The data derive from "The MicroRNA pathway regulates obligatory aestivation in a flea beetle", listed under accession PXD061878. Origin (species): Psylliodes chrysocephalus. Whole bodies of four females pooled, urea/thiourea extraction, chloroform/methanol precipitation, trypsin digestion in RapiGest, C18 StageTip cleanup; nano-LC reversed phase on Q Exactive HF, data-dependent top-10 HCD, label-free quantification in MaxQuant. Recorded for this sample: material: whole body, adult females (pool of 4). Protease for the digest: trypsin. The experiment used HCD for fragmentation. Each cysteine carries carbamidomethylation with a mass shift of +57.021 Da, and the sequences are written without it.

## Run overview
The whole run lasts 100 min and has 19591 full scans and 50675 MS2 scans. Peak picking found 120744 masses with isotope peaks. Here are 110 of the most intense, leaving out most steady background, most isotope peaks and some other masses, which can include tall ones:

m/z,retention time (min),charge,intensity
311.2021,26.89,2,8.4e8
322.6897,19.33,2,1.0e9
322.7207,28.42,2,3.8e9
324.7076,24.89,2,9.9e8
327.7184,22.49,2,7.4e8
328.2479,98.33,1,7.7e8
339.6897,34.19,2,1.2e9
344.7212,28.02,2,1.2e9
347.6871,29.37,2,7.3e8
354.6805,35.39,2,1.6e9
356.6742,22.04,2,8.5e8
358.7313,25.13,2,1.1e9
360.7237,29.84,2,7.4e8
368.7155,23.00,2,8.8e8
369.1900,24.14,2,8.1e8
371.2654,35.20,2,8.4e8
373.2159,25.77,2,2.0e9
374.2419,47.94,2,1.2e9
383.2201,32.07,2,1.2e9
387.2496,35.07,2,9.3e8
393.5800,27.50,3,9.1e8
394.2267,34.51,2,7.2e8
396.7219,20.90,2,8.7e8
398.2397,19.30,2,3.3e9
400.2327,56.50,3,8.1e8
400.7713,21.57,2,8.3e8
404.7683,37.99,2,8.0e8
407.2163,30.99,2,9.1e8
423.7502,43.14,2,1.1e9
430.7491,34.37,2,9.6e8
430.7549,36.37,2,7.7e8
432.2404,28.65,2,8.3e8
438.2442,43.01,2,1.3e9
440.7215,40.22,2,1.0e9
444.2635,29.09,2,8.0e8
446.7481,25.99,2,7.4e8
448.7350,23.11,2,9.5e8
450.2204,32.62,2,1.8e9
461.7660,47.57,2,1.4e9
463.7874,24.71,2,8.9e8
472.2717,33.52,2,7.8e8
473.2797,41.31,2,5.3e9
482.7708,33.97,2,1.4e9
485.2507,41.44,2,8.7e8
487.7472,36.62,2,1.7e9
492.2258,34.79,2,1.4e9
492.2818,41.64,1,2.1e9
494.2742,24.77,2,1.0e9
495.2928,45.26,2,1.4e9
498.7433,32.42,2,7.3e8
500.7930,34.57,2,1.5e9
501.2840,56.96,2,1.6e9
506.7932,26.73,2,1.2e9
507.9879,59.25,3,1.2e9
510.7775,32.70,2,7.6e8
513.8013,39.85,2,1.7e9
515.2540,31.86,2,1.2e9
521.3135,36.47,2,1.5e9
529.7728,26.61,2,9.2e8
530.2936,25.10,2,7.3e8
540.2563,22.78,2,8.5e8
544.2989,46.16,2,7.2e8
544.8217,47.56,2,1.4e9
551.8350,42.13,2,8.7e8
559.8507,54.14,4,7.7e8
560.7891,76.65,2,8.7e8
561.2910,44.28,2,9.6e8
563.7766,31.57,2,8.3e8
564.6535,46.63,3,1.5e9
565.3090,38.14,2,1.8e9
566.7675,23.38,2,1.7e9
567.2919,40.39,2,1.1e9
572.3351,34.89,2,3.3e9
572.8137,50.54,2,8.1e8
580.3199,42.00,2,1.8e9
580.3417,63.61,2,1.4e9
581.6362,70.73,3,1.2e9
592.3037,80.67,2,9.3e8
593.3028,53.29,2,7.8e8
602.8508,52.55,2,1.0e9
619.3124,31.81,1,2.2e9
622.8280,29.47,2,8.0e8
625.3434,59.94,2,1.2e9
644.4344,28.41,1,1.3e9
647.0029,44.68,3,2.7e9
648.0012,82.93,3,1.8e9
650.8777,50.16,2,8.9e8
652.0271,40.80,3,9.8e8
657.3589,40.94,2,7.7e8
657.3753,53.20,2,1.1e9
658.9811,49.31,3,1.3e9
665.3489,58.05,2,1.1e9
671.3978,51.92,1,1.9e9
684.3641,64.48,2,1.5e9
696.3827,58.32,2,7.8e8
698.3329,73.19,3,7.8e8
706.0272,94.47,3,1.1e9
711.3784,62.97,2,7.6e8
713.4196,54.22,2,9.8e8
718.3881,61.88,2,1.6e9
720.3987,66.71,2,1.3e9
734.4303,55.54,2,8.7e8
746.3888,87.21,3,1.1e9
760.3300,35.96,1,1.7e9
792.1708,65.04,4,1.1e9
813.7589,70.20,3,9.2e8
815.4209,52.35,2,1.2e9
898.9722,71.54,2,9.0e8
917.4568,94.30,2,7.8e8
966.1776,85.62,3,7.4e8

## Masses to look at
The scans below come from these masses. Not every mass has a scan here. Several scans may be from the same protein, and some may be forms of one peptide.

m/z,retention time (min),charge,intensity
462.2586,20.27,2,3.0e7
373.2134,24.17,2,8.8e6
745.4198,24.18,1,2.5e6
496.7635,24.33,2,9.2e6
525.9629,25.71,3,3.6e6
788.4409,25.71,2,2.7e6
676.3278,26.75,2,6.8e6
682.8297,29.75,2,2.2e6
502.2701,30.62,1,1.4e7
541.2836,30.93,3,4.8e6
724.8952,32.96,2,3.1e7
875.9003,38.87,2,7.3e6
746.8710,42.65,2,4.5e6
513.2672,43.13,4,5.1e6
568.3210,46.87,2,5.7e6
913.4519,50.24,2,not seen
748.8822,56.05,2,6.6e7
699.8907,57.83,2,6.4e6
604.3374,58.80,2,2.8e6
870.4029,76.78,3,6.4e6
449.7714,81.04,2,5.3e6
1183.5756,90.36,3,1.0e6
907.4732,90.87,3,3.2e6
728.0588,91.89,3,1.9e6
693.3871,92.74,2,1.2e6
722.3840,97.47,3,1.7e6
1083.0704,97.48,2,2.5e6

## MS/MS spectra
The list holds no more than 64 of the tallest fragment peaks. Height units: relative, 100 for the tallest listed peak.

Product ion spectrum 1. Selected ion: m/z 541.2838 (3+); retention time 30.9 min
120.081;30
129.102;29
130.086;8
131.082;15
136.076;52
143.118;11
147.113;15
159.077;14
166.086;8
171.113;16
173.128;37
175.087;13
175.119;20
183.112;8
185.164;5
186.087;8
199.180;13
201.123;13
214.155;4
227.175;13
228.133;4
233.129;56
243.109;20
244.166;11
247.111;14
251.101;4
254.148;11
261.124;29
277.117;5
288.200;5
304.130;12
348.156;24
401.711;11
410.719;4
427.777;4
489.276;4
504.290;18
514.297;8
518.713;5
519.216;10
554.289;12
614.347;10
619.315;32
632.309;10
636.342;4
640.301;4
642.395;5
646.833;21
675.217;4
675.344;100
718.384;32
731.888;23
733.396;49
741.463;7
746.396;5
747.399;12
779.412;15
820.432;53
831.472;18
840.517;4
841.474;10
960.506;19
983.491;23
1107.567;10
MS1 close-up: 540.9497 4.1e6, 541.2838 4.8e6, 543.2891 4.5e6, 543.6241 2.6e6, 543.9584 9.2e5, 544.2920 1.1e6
Sequence: ASIGGQFELVDSNRK as its M+1 isotope
How sure: 99%
From: Uncharacterized protein (PSYICH_LOCUS3955, A0A9P0G981)
Annotation: 147.113 [y(1) +K], 504.290 [y(4) +SNR], 619.315 [y(5) +D], 718.384 [y(6) +V], 831.472 [y(7) +L], 960.506 [y(8) +E], 1107.567 [y(9) +F], 554.289 [y(9)++], 646.833 [y(11)++ +GQ], 675.344 [y(12)++ +G], 731.888 [y(13)++ +I], 159.077 [b(2) +AS], 129.102 [y(1)-H2O], 130.086 [y(1)-NH3], 254.148 [b(3)-H2O], 131.082 [a(2)], 244.166 [a(3)], 228.133 [internal IGG], 243.109 [internal GGQ], 120.081 [immonium F]

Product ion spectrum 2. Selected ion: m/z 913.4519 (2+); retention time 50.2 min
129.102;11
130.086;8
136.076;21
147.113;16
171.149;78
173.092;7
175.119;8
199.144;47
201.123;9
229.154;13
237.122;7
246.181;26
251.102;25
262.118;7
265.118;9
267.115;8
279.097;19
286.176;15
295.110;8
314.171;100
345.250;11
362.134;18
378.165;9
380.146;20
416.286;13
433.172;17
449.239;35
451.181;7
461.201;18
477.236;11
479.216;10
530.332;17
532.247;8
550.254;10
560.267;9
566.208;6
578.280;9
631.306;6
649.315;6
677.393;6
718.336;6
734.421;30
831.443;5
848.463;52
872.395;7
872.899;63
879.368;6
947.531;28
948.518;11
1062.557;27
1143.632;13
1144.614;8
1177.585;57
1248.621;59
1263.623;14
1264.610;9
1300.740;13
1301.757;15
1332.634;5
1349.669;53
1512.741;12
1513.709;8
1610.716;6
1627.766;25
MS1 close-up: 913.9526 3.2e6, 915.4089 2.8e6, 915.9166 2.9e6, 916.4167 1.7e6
Sequence: VVDYTADDVNGFNAVVK
How sure: 99%
From: Uncharacterized protein (PSYICH_LOCUS6125, A0A9P0GCN1)
Annotation: 147.113 [y(1) +K], 246.181 [y(2) +V], 345.250 [y(3) +V], 416.286 [y(4) +A], 530.332 [y(5) +N], 677.393 [y(6) +F], 734.421 [y(7) +G], 848.463 [y(8) +N], 947.531 [y(9) +V], 1062.557 [y(10) +D], 1177.585 [y(11) +D], 1248.621 [y(12) +A], 1349.669 [y(13) +T], 1512.741 [y(14) +Y], 1627.766 [y(15) +D], 199.144 [b(2) +VV], 314.171 [b(3) +D], 477.236 [b(4) +Y], 578.280 [b(5) +T], 649.315 [b(6) +A], 879.368 [b(8) +DD], 129.102 [y(1)-H2O], 130.086 [y(1)-NH3], 229.154 [y(2)-NH3], 831.443 [y(8)-NH3], 1332.634 [y(13)-NH3], 1610.716 [y(15)-NH3], 560.267 [b(5)-H2O], 631.306 [b(6)-H2O], 171.149 [a(2)], 286.176 [a(3)], 449.239 [a(4)], 173.092 [internal TA], 237.122 [internal YT-CO], 251.102 [internal DY-CO], 262.118 [internal FN], 265.118 [internal YT], 279.097 [internal DY], 362.134 [internal DYT-H2O], 378.165 [internal VDY], 380.146 [internal DYT], 451.181 [internal DYTA], 479.216 [internal VDYT], 136.076 [immonium Y]

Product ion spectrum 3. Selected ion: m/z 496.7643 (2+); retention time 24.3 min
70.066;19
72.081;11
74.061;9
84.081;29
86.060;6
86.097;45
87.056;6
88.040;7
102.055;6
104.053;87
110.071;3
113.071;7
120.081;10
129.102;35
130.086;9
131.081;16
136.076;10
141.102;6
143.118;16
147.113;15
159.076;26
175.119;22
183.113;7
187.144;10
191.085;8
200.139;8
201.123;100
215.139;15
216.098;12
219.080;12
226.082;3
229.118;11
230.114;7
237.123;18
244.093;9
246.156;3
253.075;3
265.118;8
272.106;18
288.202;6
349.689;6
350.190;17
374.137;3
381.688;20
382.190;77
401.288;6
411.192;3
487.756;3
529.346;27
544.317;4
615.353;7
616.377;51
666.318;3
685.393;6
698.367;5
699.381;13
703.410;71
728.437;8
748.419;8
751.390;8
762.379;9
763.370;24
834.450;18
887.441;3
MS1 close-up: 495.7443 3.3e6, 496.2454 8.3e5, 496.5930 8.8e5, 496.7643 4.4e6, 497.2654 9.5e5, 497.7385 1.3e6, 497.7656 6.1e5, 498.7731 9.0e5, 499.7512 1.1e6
Sequence: GTMSSGALLR
How sure: 99%
From: Uncharacterized protein (PSYICH_LOCUS10991, A0A9P0D336)
Annotation: 175.119 [y(1) +R], 288.202 [y(2) +L], 401.288 [y(3) +L], 529.346 [y(5) +GA], 616.377 [y(6) +S], 703.410 [y(7) +S], 834.450 [y(8) +M], 159.076 [b(2) +GT], 685.393 [y(7)-H2O], 272.106 [b(3)-H2O], 131.081 [a(2)], 487.756 [precursor-H2O++], 216.098 [internal SGA], 74.061 [immonium T], 86.097 [immonium L/I], 104.053 [immonium M]

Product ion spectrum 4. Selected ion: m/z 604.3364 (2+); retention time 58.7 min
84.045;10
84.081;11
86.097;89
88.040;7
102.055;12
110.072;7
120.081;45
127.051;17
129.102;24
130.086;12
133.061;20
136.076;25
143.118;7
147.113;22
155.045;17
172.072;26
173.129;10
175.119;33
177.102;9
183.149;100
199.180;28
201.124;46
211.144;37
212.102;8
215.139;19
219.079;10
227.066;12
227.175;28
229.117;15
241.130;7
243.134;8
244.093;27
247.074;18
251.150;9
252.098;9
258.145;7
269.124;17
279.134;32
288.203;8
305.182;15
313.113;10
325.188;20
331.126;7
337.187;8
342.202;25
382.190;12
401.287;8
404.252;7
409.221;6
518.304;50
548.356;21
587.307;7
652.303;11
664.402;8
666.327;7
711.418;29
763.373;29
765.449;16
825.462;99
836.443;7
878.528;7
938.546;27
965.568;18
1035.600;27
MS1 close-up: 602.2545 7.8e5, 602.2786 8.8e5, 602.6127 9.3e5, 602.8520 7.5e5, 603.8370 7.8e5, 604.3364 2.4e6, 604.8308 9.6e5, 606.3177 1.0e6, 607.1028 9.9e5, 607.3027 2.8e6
Sequence: GNPINYFILR as its M+1 isotope
How sure: 99%
From: Evolutionarily conserved signaling intermediate in Toll pathway, mitochondrial (PSYICH_LOCUS6716, A0A9P0CNI1)
Annotation: 175.119 [y(1) +R], 288.203 [y(2) +L], 401.287 [y(3) +I], 548.356 [y(4) +F], 711.418 [y(5) +Y], 825.462 [y(6) +N], 938.546 [y(7) +I], 1035.600 [y(8) +P], 518.304 [y(8)++], 172.072 [b(2) +GN], 269.124 [b(3) +P], 155.045 [b(2)-NH3], 252.098 [b(3)-NH3], 241.130 [a(3)], 183.149 [internal PI-CO], 199.180 [internal IL-CO], 211.144 [internal PI], 212.102 [internal NP], 227.175 [internal IL], 325.188 [internal NPI], 86.097 [immonium L/I], 120.081 [immonium F], 136.076 [immonium Y]

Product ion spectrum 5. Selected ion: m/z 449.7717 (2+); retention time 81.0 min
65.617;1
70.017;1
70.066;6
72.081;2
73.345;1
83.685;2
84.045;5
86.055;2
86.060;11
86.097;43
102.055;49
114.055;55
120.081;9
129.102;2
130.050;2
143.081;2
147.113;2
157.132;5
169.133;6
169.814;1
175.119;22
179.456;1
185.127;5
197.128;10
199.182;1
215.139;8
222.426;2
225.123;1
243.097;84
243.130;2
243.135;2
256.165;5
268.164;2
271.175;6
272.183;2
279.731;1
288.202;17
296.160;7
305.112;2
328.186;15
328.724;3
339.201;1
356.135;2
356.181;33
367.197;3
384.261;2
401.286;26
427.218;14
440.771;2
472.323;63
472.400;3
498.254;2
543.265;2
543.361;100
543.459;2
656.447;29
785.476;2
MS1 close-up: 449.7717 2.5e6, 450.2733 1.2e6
Sequence: no peptide assigned

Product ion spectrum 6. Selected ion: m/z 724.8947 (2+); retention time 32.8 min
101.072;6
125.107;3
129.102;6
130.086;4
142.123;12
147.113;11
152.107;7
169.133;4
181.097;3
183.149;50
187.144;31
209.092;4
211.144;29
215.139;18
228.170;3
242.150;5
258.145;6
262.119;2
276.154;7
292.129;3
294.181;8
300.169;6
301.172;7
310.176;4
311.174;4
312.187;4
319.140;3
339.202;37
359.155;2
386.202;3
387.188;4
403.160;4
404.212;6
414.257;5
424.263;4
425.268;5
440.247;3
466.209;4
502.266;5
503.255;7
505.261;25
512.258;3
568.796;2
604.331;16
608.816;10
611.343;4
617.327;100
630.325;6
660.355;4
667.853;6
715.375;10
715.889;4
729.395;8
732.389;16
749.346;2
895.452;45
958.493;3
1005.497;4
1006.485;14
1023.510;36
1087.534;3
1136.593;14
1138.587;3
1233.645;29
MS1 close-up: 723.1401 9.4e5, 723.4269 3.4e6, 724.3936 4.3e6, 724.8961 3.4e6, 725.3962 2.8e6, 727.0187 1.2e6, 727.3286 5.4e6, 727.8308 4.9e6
Sequence: LTPLQYQVTQEK as its M+1 isotope
How sure: 99%
From: Peptide-methionine (R)-S-oxide reductase (PSYICH_LOCUS863, A0A9P0CBJ6)
Annotation: 147.113 [y(1) +K], 276.154 [y(2) +E], 404.212 [y(3) +Q], 505.261 [y(4) +T], 604.331 [y(5) +V], 732.389 [y(6) +Q], 895.452 [y(7) +Y], 1023.510 [y(8) +Q], 512.258 [y(8)++], 1136.593 [y(9) +L], 568.796 [y(9)++], 1233.645 [y(10) +P], 617.327 [y(10)++], 667.853 [y(11)++ +T], 215.139 [b(2) +LT], 129.102 [y(1)-H2O], 130.086 [y(1)-NH3], 258.145 [y(2)-H2O], 386.202 [y(3)-H2O], 387.188 [y(3)-NH3], 1005.497 [y(8)-H2O], 1006.485 [y(8)-NH3], 503.255 [y(8)-H2O++], 608.816 [y(10)-NH3++], 294.181 [b(3)-H2O], 187.144 [a(2)], 183.149 [internal PL-CO], 211.144 [internal PL], 242.150 [internal LQ], 292.129 [internal QY], 339.202 [internal PLQ], 359.155 [internal TQE], 440.247 [internal TPLQ], 502.266 [internal PLQY], 630.325 [internal PLQYQ], 729.395 [internal PLQYQV], 101.072 [immonium Q]

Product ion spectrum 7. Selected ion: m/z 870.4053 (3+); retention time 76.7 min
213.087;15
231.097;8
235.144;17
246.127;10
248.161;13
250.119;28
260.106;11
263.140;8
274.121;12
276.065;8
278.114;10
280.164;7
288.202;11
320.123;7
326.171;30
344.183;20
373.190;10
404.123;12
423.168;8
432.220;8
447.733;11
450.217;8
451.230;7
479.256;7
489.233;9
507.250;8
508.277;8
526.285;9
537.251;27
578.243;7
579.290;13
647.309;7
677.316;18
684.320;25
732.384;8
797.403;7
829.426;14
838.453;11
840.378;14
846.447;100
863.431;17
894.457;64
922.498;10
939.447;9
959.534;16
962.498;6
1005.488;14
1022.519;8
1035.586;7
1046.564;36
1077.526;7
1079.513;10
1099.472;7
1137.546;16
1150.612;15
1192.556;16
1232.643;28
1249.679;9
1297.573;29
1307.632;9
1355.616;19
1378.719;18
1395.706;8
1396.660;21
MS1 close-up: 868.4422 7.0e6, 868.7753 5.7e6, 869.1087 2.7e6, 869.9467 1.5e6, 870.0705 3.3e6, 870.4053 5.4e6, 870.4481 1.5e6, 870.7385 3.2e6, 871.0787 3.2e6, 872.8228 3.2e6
Sequence: VYDEGLYVCIVCDQPLFSSDTK as its M+1 isotope
How sure: 99%
From: Peptide-methionine (R)-S-oxide reductase (PSYICH_LOCUS863, A0A9P0CBJ6)
Annotation: 248.161 [y(2) +TK], 450.217 [y(4) +SD], 537.251 [y(5) +S], 684.320 [y(6) +F], 797.403 [y(7) +L], 894.457 [y(8) +P], 447.733 [y(8)++], 1022.519 [y(9) +Q], 1137.546 [y(10) +D], 1297.573 [y(11) +C], 263.140 [b(2) +VY], 677.316 [b(6)], 840.378 [b(7) +Y], 939.447 [b(8) +V], 1099.472 [b(9) +C], 1005.488 [y(9)-NH3], 235.144 [a(2)], 373.190 [internal VCI], 404.123 [internal CDQ], 423.168 [internal YVC]

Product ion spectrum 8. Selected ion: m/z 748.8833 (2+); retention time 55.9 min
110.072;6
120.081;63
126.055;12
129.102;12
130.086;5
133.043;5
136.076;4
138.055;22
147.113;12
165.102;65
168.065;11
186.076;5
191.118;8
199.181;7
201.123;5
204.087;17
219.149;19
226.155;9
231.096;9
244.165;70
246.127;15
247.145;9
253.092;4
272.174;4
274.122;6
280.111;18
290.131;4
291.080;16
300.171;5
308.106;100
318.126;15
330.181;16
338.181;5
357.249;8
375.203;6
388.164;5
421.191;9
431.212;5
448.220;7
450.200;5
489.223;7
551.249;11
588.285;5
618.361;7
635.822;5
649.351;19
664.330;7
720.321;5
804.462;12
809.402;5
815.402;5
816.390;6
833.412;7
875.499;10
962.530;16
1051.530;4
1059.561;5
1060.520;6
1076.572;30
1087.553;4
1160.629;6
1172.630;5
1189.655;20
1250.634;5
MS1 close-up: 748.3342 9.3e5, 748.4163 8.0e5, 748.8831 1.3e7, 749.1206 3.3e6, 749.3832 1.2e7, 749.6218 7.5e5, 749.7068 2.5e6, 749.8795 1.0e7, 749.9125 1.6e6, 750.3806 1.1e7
Sequence: FCINSASVNFIPK
How sure: 99%
From: Peptide-methionine (R)-S-oxide reductase (PSYICH_LOCUS863, A0A9P0CBJ6)
Annotation: 147.113 [y(1) +K], 244.165 [y(2) +P], 357.249 [y(3) +I], 618.361 [y(5) +NF], 804.462 [y(7) +SV], 875.499 [y(8) +A], 962.530 [y(9) +S], 1076.572 [y(10) +N], 1189.655 [y(11) +I], 308.106 [b(2) +FC], 421.191 [b(3) +I], 129.102 [y(1)-H2O], 130.086 [y(1)-NH3], 226.155 [y(2)-H2O], 1172.630 [y(11)-NH3], 280.111 [a(2)], 246.127 [internal CI-CO], 274.122 [internal CI], 375.203 [internal NFI], 388.164 [internal CIN], 448.220 [internal SVNF], 120.081 [immonium F], 133.043 [immonium C(cam)]

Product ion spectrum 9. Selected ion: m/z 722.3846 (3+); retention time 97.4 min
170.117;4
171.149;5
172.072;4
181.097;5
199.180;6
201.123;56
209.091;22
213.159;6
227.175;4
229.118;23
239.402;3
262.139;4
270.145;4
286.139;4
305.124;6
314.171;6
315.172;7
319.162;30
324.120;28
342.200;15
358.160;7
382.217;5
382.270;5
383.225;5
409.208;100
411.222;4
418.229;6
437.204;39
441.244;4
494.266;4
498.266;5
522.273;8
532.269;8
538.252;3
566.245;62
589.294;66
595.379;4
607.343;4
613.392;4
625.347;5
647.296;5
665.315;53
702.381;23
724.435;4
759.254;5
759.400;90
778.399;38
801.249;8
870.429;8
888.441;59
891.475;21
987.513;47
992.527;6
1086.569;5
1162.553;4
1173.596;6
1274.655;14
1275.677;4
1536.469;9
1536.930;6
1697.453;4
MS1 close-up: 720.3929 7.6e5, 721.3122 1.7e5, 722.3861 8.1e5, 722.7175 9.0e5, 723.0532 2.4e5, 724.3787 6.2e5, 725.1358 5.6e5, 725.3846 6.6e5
Sequence: (pyro)-QPDIEVLLTSVVEGLGNVGDK
How sure: 99%
From: Large ribosomal subunit protein bL9m (PSYICH_LOCUS11405, A0A9P0GF91)
Annotation: 262.139 [y(2) +DK], 319.162 [y(3) +G], 418.229 [y(4) +V], 532.269 [y(5) +N], 589.294 [y(6) +G], 702.381 [y(7) +L], 759.400 [y(8) +G], 888.441 [y(9) +E], 987.513 [y(10) +V], 494.266 [y(10)++], 1086.569 [y(11) +V], 1173.596 [y(12) +S], 1274.655 [y(13) +T], 209.091 [b(2) +(pyro)-QP], 324.120 [b(3) +D], 437.204 [b(4) +I], 566.245 [b(5) +E], 665.315 [b(6) +V], 778.399 [b(7) +L], 891.475 [b(8) +L], 992.527 [b(9) +T], 870.429 [y(9)-H2O], 647.296 [b(6)-H2O], 181.097 [a(2)], 409.208 [a(4)], 538.252 [a(5)], 172.072 [internal GN], 199.180 [internal LL-CO], 201.123 [internal DI-CO], 213.159 [internal VL], 227.175 [internal LL], 229.118 [internal DI], 286.139 [internal VEG], 342.200 [internal IEV], 358.160 [internal DIE]

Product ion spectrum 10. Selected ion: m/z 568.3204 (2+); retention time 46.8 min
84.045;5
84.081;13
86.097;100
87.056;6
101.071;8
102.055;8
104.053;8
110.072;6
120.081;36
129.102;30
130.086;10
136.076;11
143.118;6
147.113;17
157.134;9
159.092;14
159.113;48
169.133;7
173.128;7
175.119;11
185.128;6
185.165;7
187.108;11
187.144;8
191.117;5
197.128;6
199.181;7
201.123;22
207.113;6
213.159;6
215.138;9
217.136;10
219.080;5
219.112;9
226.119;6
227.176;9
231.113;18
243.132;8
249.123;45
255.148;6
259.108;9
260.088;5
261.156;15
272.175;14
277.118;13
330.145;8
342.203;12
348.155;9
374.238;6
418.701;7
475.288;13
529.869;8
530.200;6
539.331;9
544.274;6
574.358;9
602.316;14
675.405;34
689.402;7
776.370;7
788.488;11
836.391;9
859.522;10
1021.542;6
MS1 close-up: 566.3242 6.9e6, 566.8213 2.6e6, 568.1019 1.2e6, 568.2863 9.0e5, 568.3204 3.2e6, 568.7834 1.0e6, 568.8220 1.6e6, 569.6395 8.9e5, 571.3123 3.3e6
Sequence: EFAITVTINK
How sure: 99%
From: Large ribosomal subunit protein bL9m (PSYICH_LOCUS11405, A0A9P0GF91)
Annotation: 147.113 [y(1) +K], 261.156 [y(2) +N], 374.238 [y(3) +I], 475.288 [y(4) +T], 574.358 [y(5) +V], 675.405 [y(6) +T], 788.488 [y(7) +I], 859.522 [y(8) +A], 277.118 [b(2) +EF], 348.155 [b(3) +A], 129.102 [y(1)-H2O], 130.086 [y(1)-NH3], 259.108 [b(2)-H2O], 330.145 [b(3)-H2O], 544.274 [b(5)-H2O], 102.055 [a(1)], 249.123 [a(2)], 157.134 [internal AI-CO], 173.128 [internal TV-CO], 185.128 [internal AI], 187.144 [internal IT-CO], 191.117 [internal FA-CO], 197.128 [internal IT-H2O], 201.123 [internal TV], 215.138 [internal IT], 219.112 [internal FA], 84.045 [immonium E-H2O], 84.081 [immonium K-NH3], 86.097 [immonium L/I], 87.056 [immonium N], 120.081 [immonium F]

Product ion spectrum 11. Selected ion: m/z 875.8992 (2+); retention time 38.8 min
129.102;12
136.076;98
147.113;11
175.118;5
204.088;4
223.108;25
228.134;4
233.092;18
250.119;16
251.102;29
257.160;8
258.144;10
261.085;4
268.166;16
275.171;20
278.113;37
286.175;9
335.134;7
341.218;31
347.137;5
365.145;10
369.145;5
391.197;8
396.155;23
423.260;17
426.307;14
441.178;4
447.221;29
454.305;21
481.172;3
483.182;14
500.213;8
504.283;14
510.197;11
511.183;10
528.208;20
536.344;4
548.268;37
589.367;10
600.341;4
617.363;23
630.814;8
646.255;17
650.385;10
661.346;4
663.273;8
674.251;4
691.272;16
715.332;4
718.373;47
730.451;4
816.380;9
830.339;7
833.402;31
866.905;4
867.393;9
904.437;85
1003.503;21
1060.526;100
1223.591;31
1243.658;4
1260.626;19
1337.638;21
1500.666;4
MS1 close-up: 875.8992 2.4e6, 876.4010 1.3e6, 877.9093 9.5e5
Sequence: YSYNYGVADGLTGDQK
How sure: 99%
From: Uncharacterized protein (PSYICH_LOCUS6125, A0A9P0GCN1)
Annotation: 147.113 [y(1) +K], 275.171 [y(2) +Q], 447.221 [y(4) +GD], 548.268 [y(5) +T], 661.346 [y(6) +L], 718.373 [y(7) +G], 833.402 [y(8) +D], 904.437 [y(9) +A], 1003.503 [y(10) +V], 1060.526 [y(11) +G], 1223.591 [y(12) +Y], 1337.638 [y(13) +N], 251.102 [b(2) +YS], 528.208 [b(4) +YN], 691.272 [b(5) +Y], 129.102 [y(1)-H2O], 257.160 [y(2)-H2O], 258.144 [y(2)-NH3], 816.380 [y(8)-NH3], 233.092 [b(2)-H2O], 396.155 [b(3)-H2O], 510.197 [b(4)-H2O], 511.183 [b(4)-NH3], 674.251 [b(5)-NH3], 830.339 [b(7)-NH3], 223.108 [a(2)], 500.213 [a(4)], 663.273 [a(5)], 867.393 [precursor-NH3++], 228.134 [internal GVA], 250.119 [internal YN-CO], 278.113 [internal YN], 335.134 [internal NYG], 347.137 [internal SYN-H2O], 365.145 [internal SYN], 391.197 [internal YGVA], 441.178 [internal YNY], 136.076 [immonium Y]

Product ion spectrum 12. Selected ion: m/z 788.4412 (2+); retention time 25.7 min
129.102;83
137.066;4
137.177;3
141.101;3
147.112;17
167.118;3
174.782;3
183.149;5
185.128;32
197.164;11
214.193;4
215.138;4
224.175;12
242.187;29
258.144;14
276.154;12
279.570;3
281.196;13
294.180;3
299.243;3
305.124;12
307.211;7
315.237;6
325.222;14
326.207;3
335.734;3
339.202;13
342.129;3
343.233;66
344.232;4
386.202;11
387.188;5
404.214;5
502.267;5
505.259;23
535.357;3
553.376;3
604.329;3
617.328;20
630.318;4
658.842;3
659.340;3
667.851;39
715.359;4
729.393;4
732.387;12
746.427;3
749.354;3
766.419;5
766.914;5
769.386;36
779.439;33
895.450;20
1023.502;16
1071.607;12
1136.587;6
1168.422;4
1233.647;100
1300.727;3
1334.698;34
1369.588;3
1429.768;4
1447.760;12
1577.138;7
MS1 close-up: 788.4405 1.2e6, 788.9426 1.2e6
Sequence: KLTPLQYQVTQEK
How sure: 99%
From: Peptide-methionine (R)-S-oxide reductase (PSYICH_LOCUS863, A0A9P0CBJ6)
Annotation: 147.112 [y(1) +K], 276.154 [y(2) +E], 404.214 [y(3) +Q], 505.259 [y(4) +T], 604.329 [y(5) +V], 732.387 [y(6) +Q], 895.450 [y(7) +Y], 1023.502 [y(8) +Q], 1136.587 [y(9) +L], 1233.647 [y(10) +P], 617.328 [y(10)++], 1334.698 [y(11) +T], 667.851 [y(11)++], 1447.760 [y(12) +L], 242.187 [b(2) +KL], 343.233 [b(3) +T], 553.376 [b(5) +PL], 1071.607 [b(9)], 1300.727 [b(11) +TQ], 1429.768 [b(12) +E], 129.102 [y(1)-H2O], 258.144 [y(2)-H2O], 386.202 [y(3)-H2O], 387.188 [y(3)-NH3], 715.359 [y(6)-NH3], 658.842 [y(11)-H2O++], 659.340 [y(11)-NH3++], 224.175 [b(2)-H2O], 325.222 [b(3)-H2O], 326.207 [b(3)-NH3], 535.357 [b(5)-H2O], 214.193 [a(2)], 315.237 [a(3)], 779.439 [precursor-H2O++], 215.138 [internal LT], 339.202 [internal PLQ], 502.267 [internal PLQY], 729.393 [internal PLQYQV]

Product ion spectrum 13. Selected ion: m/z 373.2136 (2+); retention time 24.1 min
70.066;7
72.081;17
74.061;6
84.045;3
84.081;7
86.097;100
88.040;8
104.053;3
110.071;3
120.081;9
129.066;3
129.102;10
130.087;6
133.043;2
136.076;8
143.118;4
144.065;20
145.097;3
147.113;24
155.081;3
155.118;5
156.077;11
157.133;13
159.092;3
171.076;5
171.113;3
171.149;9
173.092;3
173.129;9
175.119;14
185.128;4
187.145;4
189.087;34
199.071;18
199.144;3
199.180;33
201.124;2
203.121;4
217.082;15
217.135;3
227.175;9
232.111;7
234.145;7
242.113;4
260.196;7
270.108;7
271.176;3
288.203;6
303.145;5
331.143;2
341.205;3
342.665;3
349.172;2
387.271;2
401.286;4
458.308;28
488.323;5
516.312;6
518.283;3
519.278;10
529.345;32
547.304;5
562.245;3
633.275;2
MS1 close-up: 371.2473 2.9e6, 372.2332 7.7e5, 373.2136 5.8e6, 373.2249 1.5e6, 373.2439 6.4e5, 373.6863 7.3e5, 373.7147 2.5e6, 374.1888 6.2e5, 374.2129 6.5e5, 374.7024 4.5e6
Sequence: DTAGLLR
How sure: 85%
Could also be: none of these (15%)
Annotation: 175.119 [y(1) +R], 288.203 [y(2) +L], 401.286 [y(3) +L], 458.308 [y(4) +G], 529.345 [y(5) +A], 217.082 [b(2) +DT], 271.176 [y(2)-NH3], 199.071 [b(2)-H2O], 270.108 [b(3)-H2O], 88.040 [a(1)], 189.087 [a(2)], 129.066 [internal AG], 143.118 [internal GL-CO], 145.097 [internal TA-CO], 155.081 [internal TA-H2O], 171.113 [internal GL], 173.092 [internal TA], 199.180 [internal LL-CO], 227.175 [internal LL], 74.061 [immonium T], 86.097 [immonium L/I]

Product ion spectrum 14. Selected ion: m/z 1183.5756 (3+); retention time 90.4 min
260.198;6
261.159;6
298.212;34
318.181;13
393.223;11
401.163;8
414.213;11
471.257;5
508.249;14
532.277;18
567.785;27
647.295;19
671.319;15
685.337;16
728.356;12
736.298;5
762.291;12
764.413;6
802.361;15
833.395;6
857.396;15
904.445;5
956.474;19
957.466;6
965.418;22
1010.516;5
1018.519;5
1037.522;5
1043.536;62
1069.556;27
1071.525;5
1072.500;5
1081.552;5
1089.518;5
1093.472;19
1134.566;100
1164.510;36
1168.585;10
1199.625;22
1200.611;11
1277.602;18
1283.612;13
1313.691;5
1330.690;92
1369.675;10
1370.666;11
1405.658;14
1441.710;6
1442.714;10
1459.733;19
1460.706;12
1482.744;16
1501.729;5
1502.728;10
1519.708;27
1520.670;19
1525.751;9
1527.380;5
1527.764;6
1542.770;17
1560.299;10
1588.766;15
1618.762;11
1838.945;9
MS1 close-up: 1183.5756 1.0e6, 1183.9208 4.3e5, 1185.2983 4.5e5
Sequence: unknown
Part of the spectrum fits: FIGLDDSVNQLAQYMYDFAR [z=2] - 261.159 [b(2)], 318.181 [b(3)], 393.223 [y(3)], 508.249 [y(4)], 671.319 [y(5)], 802.361 [y(6)], 965.418 [y(7)], 1089.518 [b(10)], 1093.472 [y(8)], 1164.510 [y(9)], 1277.602 [y(10)], 1405.658 [y(11)], 1519.708 [y(12)], 1618.762 [y(13)]

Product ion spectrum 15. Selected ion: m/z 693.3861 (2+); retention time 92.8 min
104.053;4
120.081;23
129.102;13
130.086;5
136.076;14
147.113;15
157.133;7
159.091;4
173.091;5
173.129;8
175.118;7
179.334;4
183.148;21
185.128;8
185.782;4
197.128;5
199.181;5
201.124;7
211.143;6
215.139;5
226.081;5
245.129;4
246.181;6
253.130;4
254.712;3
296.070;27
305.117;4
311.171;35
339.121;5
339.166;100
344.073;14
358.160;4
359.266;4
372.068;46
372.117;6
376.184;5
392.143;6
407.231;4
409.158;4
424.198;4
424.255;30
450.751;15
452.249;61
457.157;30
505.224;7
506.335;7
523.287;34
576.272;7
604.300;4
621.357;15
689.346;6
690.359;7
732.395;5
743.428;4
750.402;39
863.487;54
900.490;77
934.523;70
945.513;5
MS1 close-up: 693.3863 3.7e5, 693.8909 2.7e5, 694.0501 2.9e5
Sequence: (pyro)-QNLLAIEDFLVK
How sure: 99%
From: Uncharacterized protein (PSYICH_LOCUS10991, A0A9P0D336)
Annotation: 147.113 [y(1) +K], 246.181 [y(2) +V], 359.266 [y(3) +L], 506.335 [y(4) +F], 621.357 [y(5) +D], 750.402 [y(6) +E], 863.487 [y(7) +I], 934.523 [y(8) +A], 226.081 [b(2) +(pyro)-QN], 339.166 [b(3) +L], 452.249 [b(4) +L], 523.287 [b(5) +A], 129.102 [y(1)-H2O], 130.086 [y(1)-NH3], 732.395 [y(6)-H2O], 311.171 [a(3)], 424.255 [a(4)], 157.133 [internal LA-CO], 185.128 [internal LA], 358.160 [internal IED], 376.184 [internal DFL], 392.143 [internal EDF], 120.081 [immonium F]

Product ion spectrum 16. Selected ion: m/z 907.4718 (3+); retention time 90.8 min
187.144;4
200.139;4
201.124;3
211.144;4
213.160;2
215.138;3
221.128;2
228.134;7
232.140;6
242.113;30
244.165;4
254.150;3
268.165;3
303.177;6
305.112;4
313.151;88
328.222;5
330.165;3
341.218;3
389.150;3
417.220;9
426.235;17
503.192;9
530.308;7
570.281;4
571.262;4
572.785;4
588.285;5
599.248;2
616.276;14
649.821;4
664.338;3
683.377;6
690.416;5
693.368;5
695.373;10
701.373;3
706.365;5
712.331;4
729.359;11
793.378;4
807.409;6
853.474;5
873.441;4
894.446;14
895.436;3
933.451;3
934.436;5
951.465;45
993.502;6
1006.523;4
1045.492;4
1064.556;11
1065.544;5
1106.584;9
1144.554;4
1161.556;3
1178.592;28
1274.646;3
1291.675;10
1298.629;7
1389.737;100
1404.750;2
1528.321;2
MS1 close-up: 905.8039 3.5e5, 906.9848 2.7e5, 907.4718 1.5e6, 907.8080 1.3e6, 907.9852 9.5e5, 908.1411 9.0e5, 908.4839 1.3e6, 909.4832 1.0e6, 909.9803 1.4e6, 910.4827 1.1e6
Sequence: IDCNLLSTQVATLINLGSNYLNAGR
How sure: 99%
From: Succinate--hydroxymethylglutarate CoA-transferase (PSYICH_LOCUS13981, A0A9P0D4Q7)
Annotation: 232.140 [y(2) +GR], 303.177 [y(3) +A], 417.220 [y(4) +N], 530.308 [y(5) +L], 693.368 [y(6) +Y], 807.409 [y(7) +N], 894.446 [y(8) +S], 951.465 [y(9) +G], 1064.556 [y(10) +L], 1178.592 [y(11) +N], 1291.675 [y(12) +I], 1404.750 [y(13) +L], 389.150 [b(3) +IDC], 503.192 [b(4) +N], 616.276 [b(5) +L], 729.359 [b(6) +L], 1045.492 [b(9) +STQ], 933.451 [y(9)-H2O], 934.436 [y(9)-NH3], 1161.556 [y(11)-NH3], 1274.646 [y(12)-NH3], 599.248 [b(5)-NH3], 712.331 [b(6)-NH3], 1298.629 [b(12)-H2O], 201.124 [a(2)], 328.222 [internal TLI], 341.218 [internal NLL]

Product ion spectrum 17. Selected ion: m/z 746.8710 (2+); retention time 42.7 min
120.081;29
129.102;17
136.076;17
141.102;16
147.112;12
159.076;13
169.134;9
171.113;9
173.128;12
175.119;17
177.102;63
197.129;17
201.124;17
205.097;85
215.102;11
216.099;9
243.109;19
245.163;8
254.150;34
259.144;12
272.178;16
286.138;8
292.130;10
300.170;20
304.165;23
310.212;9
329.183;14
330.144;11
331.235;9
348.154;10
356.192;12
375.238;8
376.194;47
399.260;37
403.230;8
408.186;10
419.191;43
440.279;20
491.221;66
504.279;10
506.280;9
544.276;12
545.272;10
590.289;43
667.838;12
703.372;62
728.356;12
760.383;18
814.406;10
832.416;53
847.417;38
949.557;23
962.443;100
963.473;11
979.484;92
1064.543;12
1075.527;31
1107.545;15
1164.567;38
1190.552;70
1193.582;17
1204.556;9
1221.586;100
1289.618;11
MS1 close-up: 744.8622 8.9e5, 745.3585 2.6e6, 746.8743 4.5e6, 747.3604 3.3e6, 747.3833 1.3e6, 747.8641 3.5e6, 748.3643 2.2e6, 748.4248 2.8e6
Sequence: ASIGGQFELVDSNR
How sure: 99%
From: Uncharacterized protein (PSYICH_LOCUS3955, A0A9P0G981)
Annotation: 175.119 [y(1) +R], 376.194 [y(3) +SN], 491.221 [y(4) +D], 590.289 [y(5) +V], 703.372 [y(6) +L], 832.416 [y(7) +E], 979.484 [y(8) +F], 1107.545 [y(9) +Q], 1164.567 [y(10) +G], 1221.586 [y(11) +G], 667.838 [y(12)++ +I], 159.076 [b(2) +AS], 329.183 [b(4) +IG], 814.406 [y(7)-H2O], 545.272 [y(9)-H2O++], 1204.556 [y(11)-NH3], 254.150 [b(3)-H2O], 171.113 [internal IG], 173.128 [internal SI-CO], 201.124 [internal SI], 215.102 [internal VD], 243.109 [internal GGQ], 356.192 [internal IGGQ], 120.081 [immonium F]
Probable second peptide in the scan: GFVDIDSGNEEALK [z=2] - 147.112 [y(1)], 205.097 [b(2)], 304.165 [b(3)], 331.235 [y(3)], 419.191 [b(4)], 760.383 [y(7)], 847.417 [y(8)], 962.443 [y(9)], 1075.527 [y(10)], 1190.552 [y(11)], 1289.618 [y(12)]

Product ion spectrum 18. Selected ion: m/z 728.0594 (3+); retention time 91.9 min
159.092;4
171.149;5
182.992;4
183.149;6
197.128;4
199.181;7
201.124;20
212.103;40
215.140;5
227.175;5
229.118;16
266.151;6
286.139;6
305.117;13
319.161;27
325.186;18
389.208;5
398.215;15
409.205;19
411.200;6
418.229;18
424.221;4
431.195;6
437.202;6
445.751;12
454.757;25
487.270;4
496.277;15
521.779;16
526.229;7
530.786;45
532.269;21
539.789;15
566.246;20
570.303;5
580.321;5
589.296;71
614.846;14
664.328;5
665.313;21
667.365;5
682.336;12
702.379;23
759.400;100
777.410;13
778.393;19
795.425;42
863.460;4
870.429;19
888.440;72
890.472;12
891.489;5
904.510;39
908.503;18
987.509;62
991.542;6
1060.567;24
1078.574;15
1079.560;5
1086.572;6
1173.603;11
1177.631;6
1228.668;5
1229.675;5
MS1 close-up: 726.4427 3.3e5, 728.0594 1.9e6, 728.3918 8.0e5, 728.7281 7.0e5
Against scan 9, this peptide measures about 17.02 Da heavier. Recurring here: scan 9's y(5), y(6), y(7), y(8), y(9), y(10), y(11) and y(12). Shifted by that mass: that scan's b(6) to 682.336, b(7) to 795.425, b(8) to 908.503.
Sequence: QPDIEVLLTSVVEGLGNVGDK
How sure: 99%
From: Large ribosomal subunit protein bL9m (PSYICH_LOCUS11405, A0A9P0GF91)
Annotation: 319.161 [y(3) +GDK], 418.229 [y(4) +V], 532.269 [y(5) +N], 589.296 [y(6) +G], 702.379 [y(7) +L], 759.400 [y(8) +G], 888.440 [y(9) +E], 987.509 [y(10) +V], 1086.572 [y(11) +V], 1173.603 [y(12) +S], 682.336 [b(6)], 795.425 [b(7) +L], 908.503 [b(8) +L], 870.429 [y(9)-H2O], 437.202 [b(4)-NH3], 566.246 [b(5)-NH3], 664.328 [b(6)-H2O], 665.313 [b(6)-NH3], 777.410 [b(7)-H2O], 778.393 [b(7)-NH3], 891.489 [b(8)-NH3], 991.542 [b(9)-H2O], 1078.574 [b(10)-H2O], 1079.560 [b(10)-NH3], 1177.631 [b(11)-H2O], 197.128 [internal LT-H2O], 199.181 [internal LL-CO], 201.124 [internal DI-CO], 215.140 [internal LT], 227.175 [internal LL], 229.118 [internal DI], 286.139 [internal VEG], 667.365 [internal PDIEVL]

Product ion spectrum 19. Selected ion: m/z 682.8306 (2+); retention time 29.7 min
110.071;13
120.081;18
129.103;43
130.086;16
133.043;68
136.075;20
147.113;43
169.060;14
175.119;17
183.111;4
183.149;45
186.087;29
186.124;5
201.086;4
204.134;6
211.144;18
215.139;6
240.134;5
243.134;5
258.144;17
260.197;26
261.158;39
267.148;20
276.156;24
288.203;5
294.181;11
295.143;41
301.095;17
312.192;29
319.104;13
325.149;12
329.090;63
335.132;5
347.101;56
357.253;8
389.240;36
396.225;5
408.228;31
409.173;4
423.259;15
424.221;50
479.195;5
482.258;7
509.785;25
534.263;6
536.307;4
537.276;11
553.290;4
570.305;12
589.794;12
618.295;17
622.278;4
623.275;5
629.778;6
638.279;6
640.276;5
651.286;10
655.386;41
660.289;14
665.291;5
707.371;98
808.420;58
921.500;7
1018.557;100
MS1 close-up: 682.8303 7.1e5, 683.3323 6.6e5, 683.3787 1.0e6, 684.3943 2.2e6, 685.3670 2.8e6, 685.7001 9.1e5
Sequence: EGCPITPGASFTK
How sure: 99%
From: Phosrestin-1 (PSYICH_LOCUS2161, A0A9P0CH19)
Annotation: 147.113 [y(1) +K], 482.258 [y(4) +SFT], 553.290 [y(5) +A], 707.371 [y(7) +PG], 808.420 [y(8) +T], 921.500 [y(9) +I], 1018.557 [y(10) +P], 509.785 [y(10)++], 589.794 [y(11)++ +C], 347.101 [b(3) +EGC], 129.103 [y(1)-H2O], 130.086 [y(1)-NH3], 169.060 [b(2)-H2O], 329.090 [b(3)-H2O], 640.276 [b(6)-H2O], 319.104 [a(3)], 294.181 [internal PIT-H2O], 312.192 [internal PIT], 120.081 [immonium F], 133.043 [immonium C(cam)]

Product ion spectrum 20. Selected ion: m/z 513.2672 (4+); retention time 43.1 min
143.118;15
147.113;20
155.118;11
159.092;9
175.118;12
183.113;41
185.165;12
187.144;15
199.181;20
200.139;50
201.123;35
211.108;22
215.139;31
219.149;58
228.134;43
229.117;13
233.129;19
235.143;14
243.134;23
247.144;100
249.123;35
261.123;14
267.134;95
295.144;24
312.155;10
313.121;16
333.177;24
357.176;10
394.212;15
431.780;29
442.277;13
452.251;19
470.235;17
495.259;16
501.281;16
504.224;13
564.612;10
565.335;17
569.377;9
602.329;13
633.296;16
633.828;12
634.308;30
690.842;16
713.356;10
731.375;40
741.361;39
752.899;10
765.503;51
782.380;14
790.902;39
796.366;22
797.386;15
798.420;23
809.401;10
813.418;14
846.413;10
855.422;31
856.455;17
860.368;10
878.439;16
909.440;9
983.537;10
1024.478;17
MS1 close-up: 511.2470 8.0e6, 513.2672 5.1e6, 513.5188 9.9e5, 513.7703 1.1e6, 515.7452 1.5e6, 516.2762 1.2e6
Sequence: INLEVTLDKDIYYHGEK
How sure: 99%
From: Phosrestin-1 (PSYICH_LOCUS2161, A0A9P0CH19)
Annotation: 147.113 [y(1) +K], 333.177 [y(3) +GE], 470.235 [y(4) +H], 633.296 [y(5) +Y], 796.366 [y(6) +Y], 909.440 [y(7) +I], 1024.478 [y(8) +D], 634.308 [y(10)++ +DK], 690.842 [y(11)++ +L], 741.361 [y(12)++ +T], 855.422 [y(14)++ +EV], 228.134 [b(2) +IN], 790.902 [b(13)++], 504.224 [y(8)-NH3++], 782.380 [y(13)-NH3++], 846.413 [y(14)-H2O++], 211.108 [b(2)-NH3], 452.251 [b(4)-H2O], 200.139 [a(2)], 357.176 [internal NLE]

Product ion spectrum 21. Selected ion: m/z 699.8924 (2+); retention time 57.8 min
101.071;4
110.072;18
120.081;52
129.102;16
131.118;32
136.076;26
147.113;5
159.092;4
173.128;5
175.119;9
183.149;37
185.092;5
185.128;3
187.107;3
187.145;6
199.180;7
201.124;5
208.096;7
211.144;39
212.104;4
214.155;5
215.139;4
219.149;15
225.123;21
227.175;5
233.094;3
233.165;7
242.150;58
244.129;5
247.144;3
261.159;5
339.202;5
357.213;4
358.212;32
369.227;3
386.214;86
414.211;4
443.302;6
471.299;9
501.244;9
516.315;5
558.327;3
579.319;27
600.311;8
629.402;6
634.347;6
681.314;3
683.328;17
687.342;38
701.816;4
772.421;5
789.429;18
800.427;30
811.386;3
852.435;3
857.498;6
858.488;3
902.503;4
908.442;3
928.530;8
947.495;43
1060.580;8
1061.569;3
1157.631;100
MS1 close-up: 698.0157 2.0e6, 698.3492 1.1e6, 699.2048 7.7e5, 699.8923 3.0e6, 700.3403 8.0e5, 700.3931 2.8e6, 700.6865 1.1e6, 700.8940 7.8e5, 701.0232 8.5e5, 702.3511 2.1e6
Sequence: IQPLFISVDPNR
How sure: 99%
From: Uncharacterized protein (PSYICH_LOCUS3955, A0A9P0G981)
Annotation: 175.119 [y(1) +R], 386.214 [y(3) +PN], 501.244 [y(4) +D], 600.311 [y(5) +V], 687.342 [y(6) +S], 800.427 [y(7) +I], 947.495 [y(8) +F], 1060.580 [y(9) +L], 1157.631 [y(10) +P], 579.319 [y(10)++], 242.150 [b(2) +IQ], 339.202 [b(3) +P], 634.347 [y(11)-H2O++], 225.123 [b(2)-NH3], 214.155 [a(2)], 173.128 [internal IS-CO], 183.149 [internal PL-CO], 187.107 [internal SV], 201.124 [internal IS], 211.144 [internal PL], 212.104 [internal PN], 233.165 [internal LF-CO], 261.159 [internal LF], 358.212 [internal PLF], 471.299 [internal PLFI], 558.327 [internal PLFIS], 101.071 [immonium Q], 120.081 [immonium F]

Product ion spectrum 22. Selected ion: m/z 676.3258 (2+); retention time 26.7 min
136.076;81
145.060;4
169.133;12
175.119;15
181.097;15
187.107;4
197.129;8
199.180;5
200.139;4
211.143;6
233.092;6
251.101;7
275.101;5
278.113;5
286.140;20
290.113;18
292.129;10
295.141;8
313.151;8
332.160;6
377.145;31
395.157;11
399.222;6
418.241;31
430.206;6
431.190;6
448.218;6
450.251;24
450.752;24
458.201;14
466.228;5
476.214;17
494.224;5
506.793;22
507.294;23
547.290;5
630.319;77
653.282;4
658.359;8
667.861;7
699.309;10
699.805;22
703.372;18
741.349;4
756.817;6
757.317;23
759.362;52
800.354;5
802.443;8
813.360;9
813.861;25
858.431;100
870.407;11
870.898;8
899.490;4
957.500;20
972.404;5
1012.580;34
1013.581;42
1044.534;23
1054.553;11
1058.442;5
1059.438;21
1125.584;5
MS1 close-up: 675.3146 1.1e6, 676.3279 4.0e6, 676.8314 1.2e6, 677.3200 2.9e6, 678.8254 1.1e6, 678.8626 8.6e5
Sequence: GSYSVVEPDGSVR
How sure: 99%
From: Uncharacterized protein (PSYICH_LOCUS6125, A0A9P0GCN1)
Annotation: 175.119 [y(1) +R], 418.241 [y(4) +GSV], 630.319 [y(6) +PD], 759.362 [y(7) +E], 858.431 [y(8) +V], 957.500 [y(9) +V], 1044.534 [y(10) +S], 145.060 [b(2) +GS], 395.157 [b(4) +YS], 494.224 [b(5) +V], 741.349 [y(7)-H2O], 290.113 [b(3)-H2O], 377.145 [b(4)-H2O], 476.214 [b(5)-H2O], 466.228 [a(5)], 187.107 [internal SV], 233.092 [internal SY-H2O], 251.101 [internal SY], 136.076 [immonium Y]

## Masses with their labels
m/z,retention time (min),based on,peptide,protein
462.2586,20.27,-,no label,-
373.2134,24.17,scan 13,DTAGLLR,-
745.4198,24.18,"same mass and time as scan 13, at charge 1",DTAGLLR,-
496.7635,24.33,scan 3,GTMSSGALLR,Uncharacterized protein (A0A9P0D336)
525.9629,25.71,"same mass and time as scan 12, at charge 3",KLTPLQYQVTQEK,Peptide-methionine (R)-S-oxide reductase (A0A9P0CBJ6)
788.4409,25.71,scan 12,KLTPLQYQVTQEK,Peptide-methionine (R)-S-oxide reductase (A0A9P0CBJ6)
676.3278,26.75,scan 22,GSYSVVEPDGSVR,Uncharacterized protein (A0A9P0GCN1)
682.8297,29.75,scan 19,EGCPITPGASFTK,Phosrestin-1 (A0A9P0CH19)
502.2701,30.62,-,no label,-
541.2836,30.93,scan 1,ASIGGQFELVDSNRK as its M+1 isotope,Uncharacterized protein (A0A9P0G981)
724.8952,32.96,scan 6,LTPLQYQVTQEK as its M+1 isotope,Peptide-methionine (R)-S-oxide reductase (A0A9P0CBJ6)
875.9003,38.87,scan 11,YSYNYGVADGLTGDQK,Uncharacterized protein (A0A9P0GCN1)
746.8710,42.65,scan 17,ASIGGQFELVDSNR,Uncharacterized protein (A0A9P0G981)
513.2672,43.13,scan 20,INLEVTLDKDIYYHGEK,Phosrestin-1 (A0A9P0CH19)
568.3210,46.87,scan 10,EFAITVTINK,Large ribosomal subunit protein bL9m (A0A9P0GF91)
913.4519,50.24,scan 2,VVDYTADDVNGFNAVVK,Uncharacterized protein (A0A9P0GCN1)
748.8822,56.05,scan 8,FCINSASVNFIPK,Peptide-methionine (R)-S-oxide reductase (A0A9P0CBJ6)
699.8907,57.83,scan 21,IQPLFISVDPNR,Uncharacterized protein (A0A9P0G981)
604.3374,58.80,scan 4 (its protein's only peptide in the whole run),GNPINYFILR as its M+1 isotope,"Evolutionarily conserved signaling intermediate in Toll pathway, mitochondrial (A0A9P0CNI1) (rests on one peptide)"
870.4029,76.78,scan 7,VYDEGLYVCIVCDQPLFSSDTK as its M+1 isotope,Peptide-methionine (R)-S-oxide reductase (A0A9P0CBJ6)
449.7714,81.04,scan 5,no label,-
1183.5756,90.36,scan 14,no label,-
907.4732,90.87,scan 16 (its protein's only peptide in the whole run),IDCNLLSTQVATLINLGSNYLNAGR,Succinate--hydroxymethylglutarate CoA-transferase (A0A9P0D4Q7) (rests on one peptide)
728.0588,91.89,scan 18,QPDIEVLLTSVVEGLGNVGDK,Large ribosomal subunit protein bL9m (A0A9P0GF91)
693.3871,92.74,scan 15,(pyro)-QNLLAIEDFLVK,Uncharacterized protein (A0A9P0D336)
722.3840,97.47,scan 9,(pyro)-QPDIEVLLTSVVEGLGNVGDK,Large ribosomal subunit protein bL9m (A0A9P0GF91)
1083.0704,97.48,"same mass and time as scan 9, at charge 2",(pyro)-QPDIEVLLTSVVEGLGNVGDK,Large ribosomal subunit protein bL9m (A0A9P0GF91)

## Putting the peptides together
- Scans 1, 17 and 21: 3 peptides of Uncharacterized protein (PSYICH_LOCUS3955, A0A9P0G981). These scans cover residues 99-113 and 161-172 of its 270 residues.
- Scans 2, 11 and 22: 3 peptides of Uncharacterized protein (PSYICH_LOCUS6125, A0A9P0GCN1). These scans cover residues 70-85 and 98-127 of its 193 residues.
- Scans 3 and 15: 2 peptides of Uncharacterized protein (PSYICH_LOCUS10991, A0A9P0D336). These scans cover residues 896-907 and 1001-1010 of its 1016 residues.
- Scans 6, 7, 8 and 12: 4 peptides of Peptide-methionine (R)-S-oxide reductase (PSYICH_LOCUS863, A0A9P0CBJ6). These scans cover residues 15-27, 40-61 and 125-137 of its 138 residues.
- Scans 9, 10 and 18: 2 peptides of Large ribosomal subunit protein bL9m (PSYICH_LOCUS11405, A0A9P0GF91). These scans cover residues 72-92 and 201-210 of its 289 residues.
- Scans 19 and 20: 2 peptides of Phosrestin-1 (PSYICH_LOCUS2161, A0A9P0CH19). These scans cover residues 197-213 and 259-271 of its 401 residues.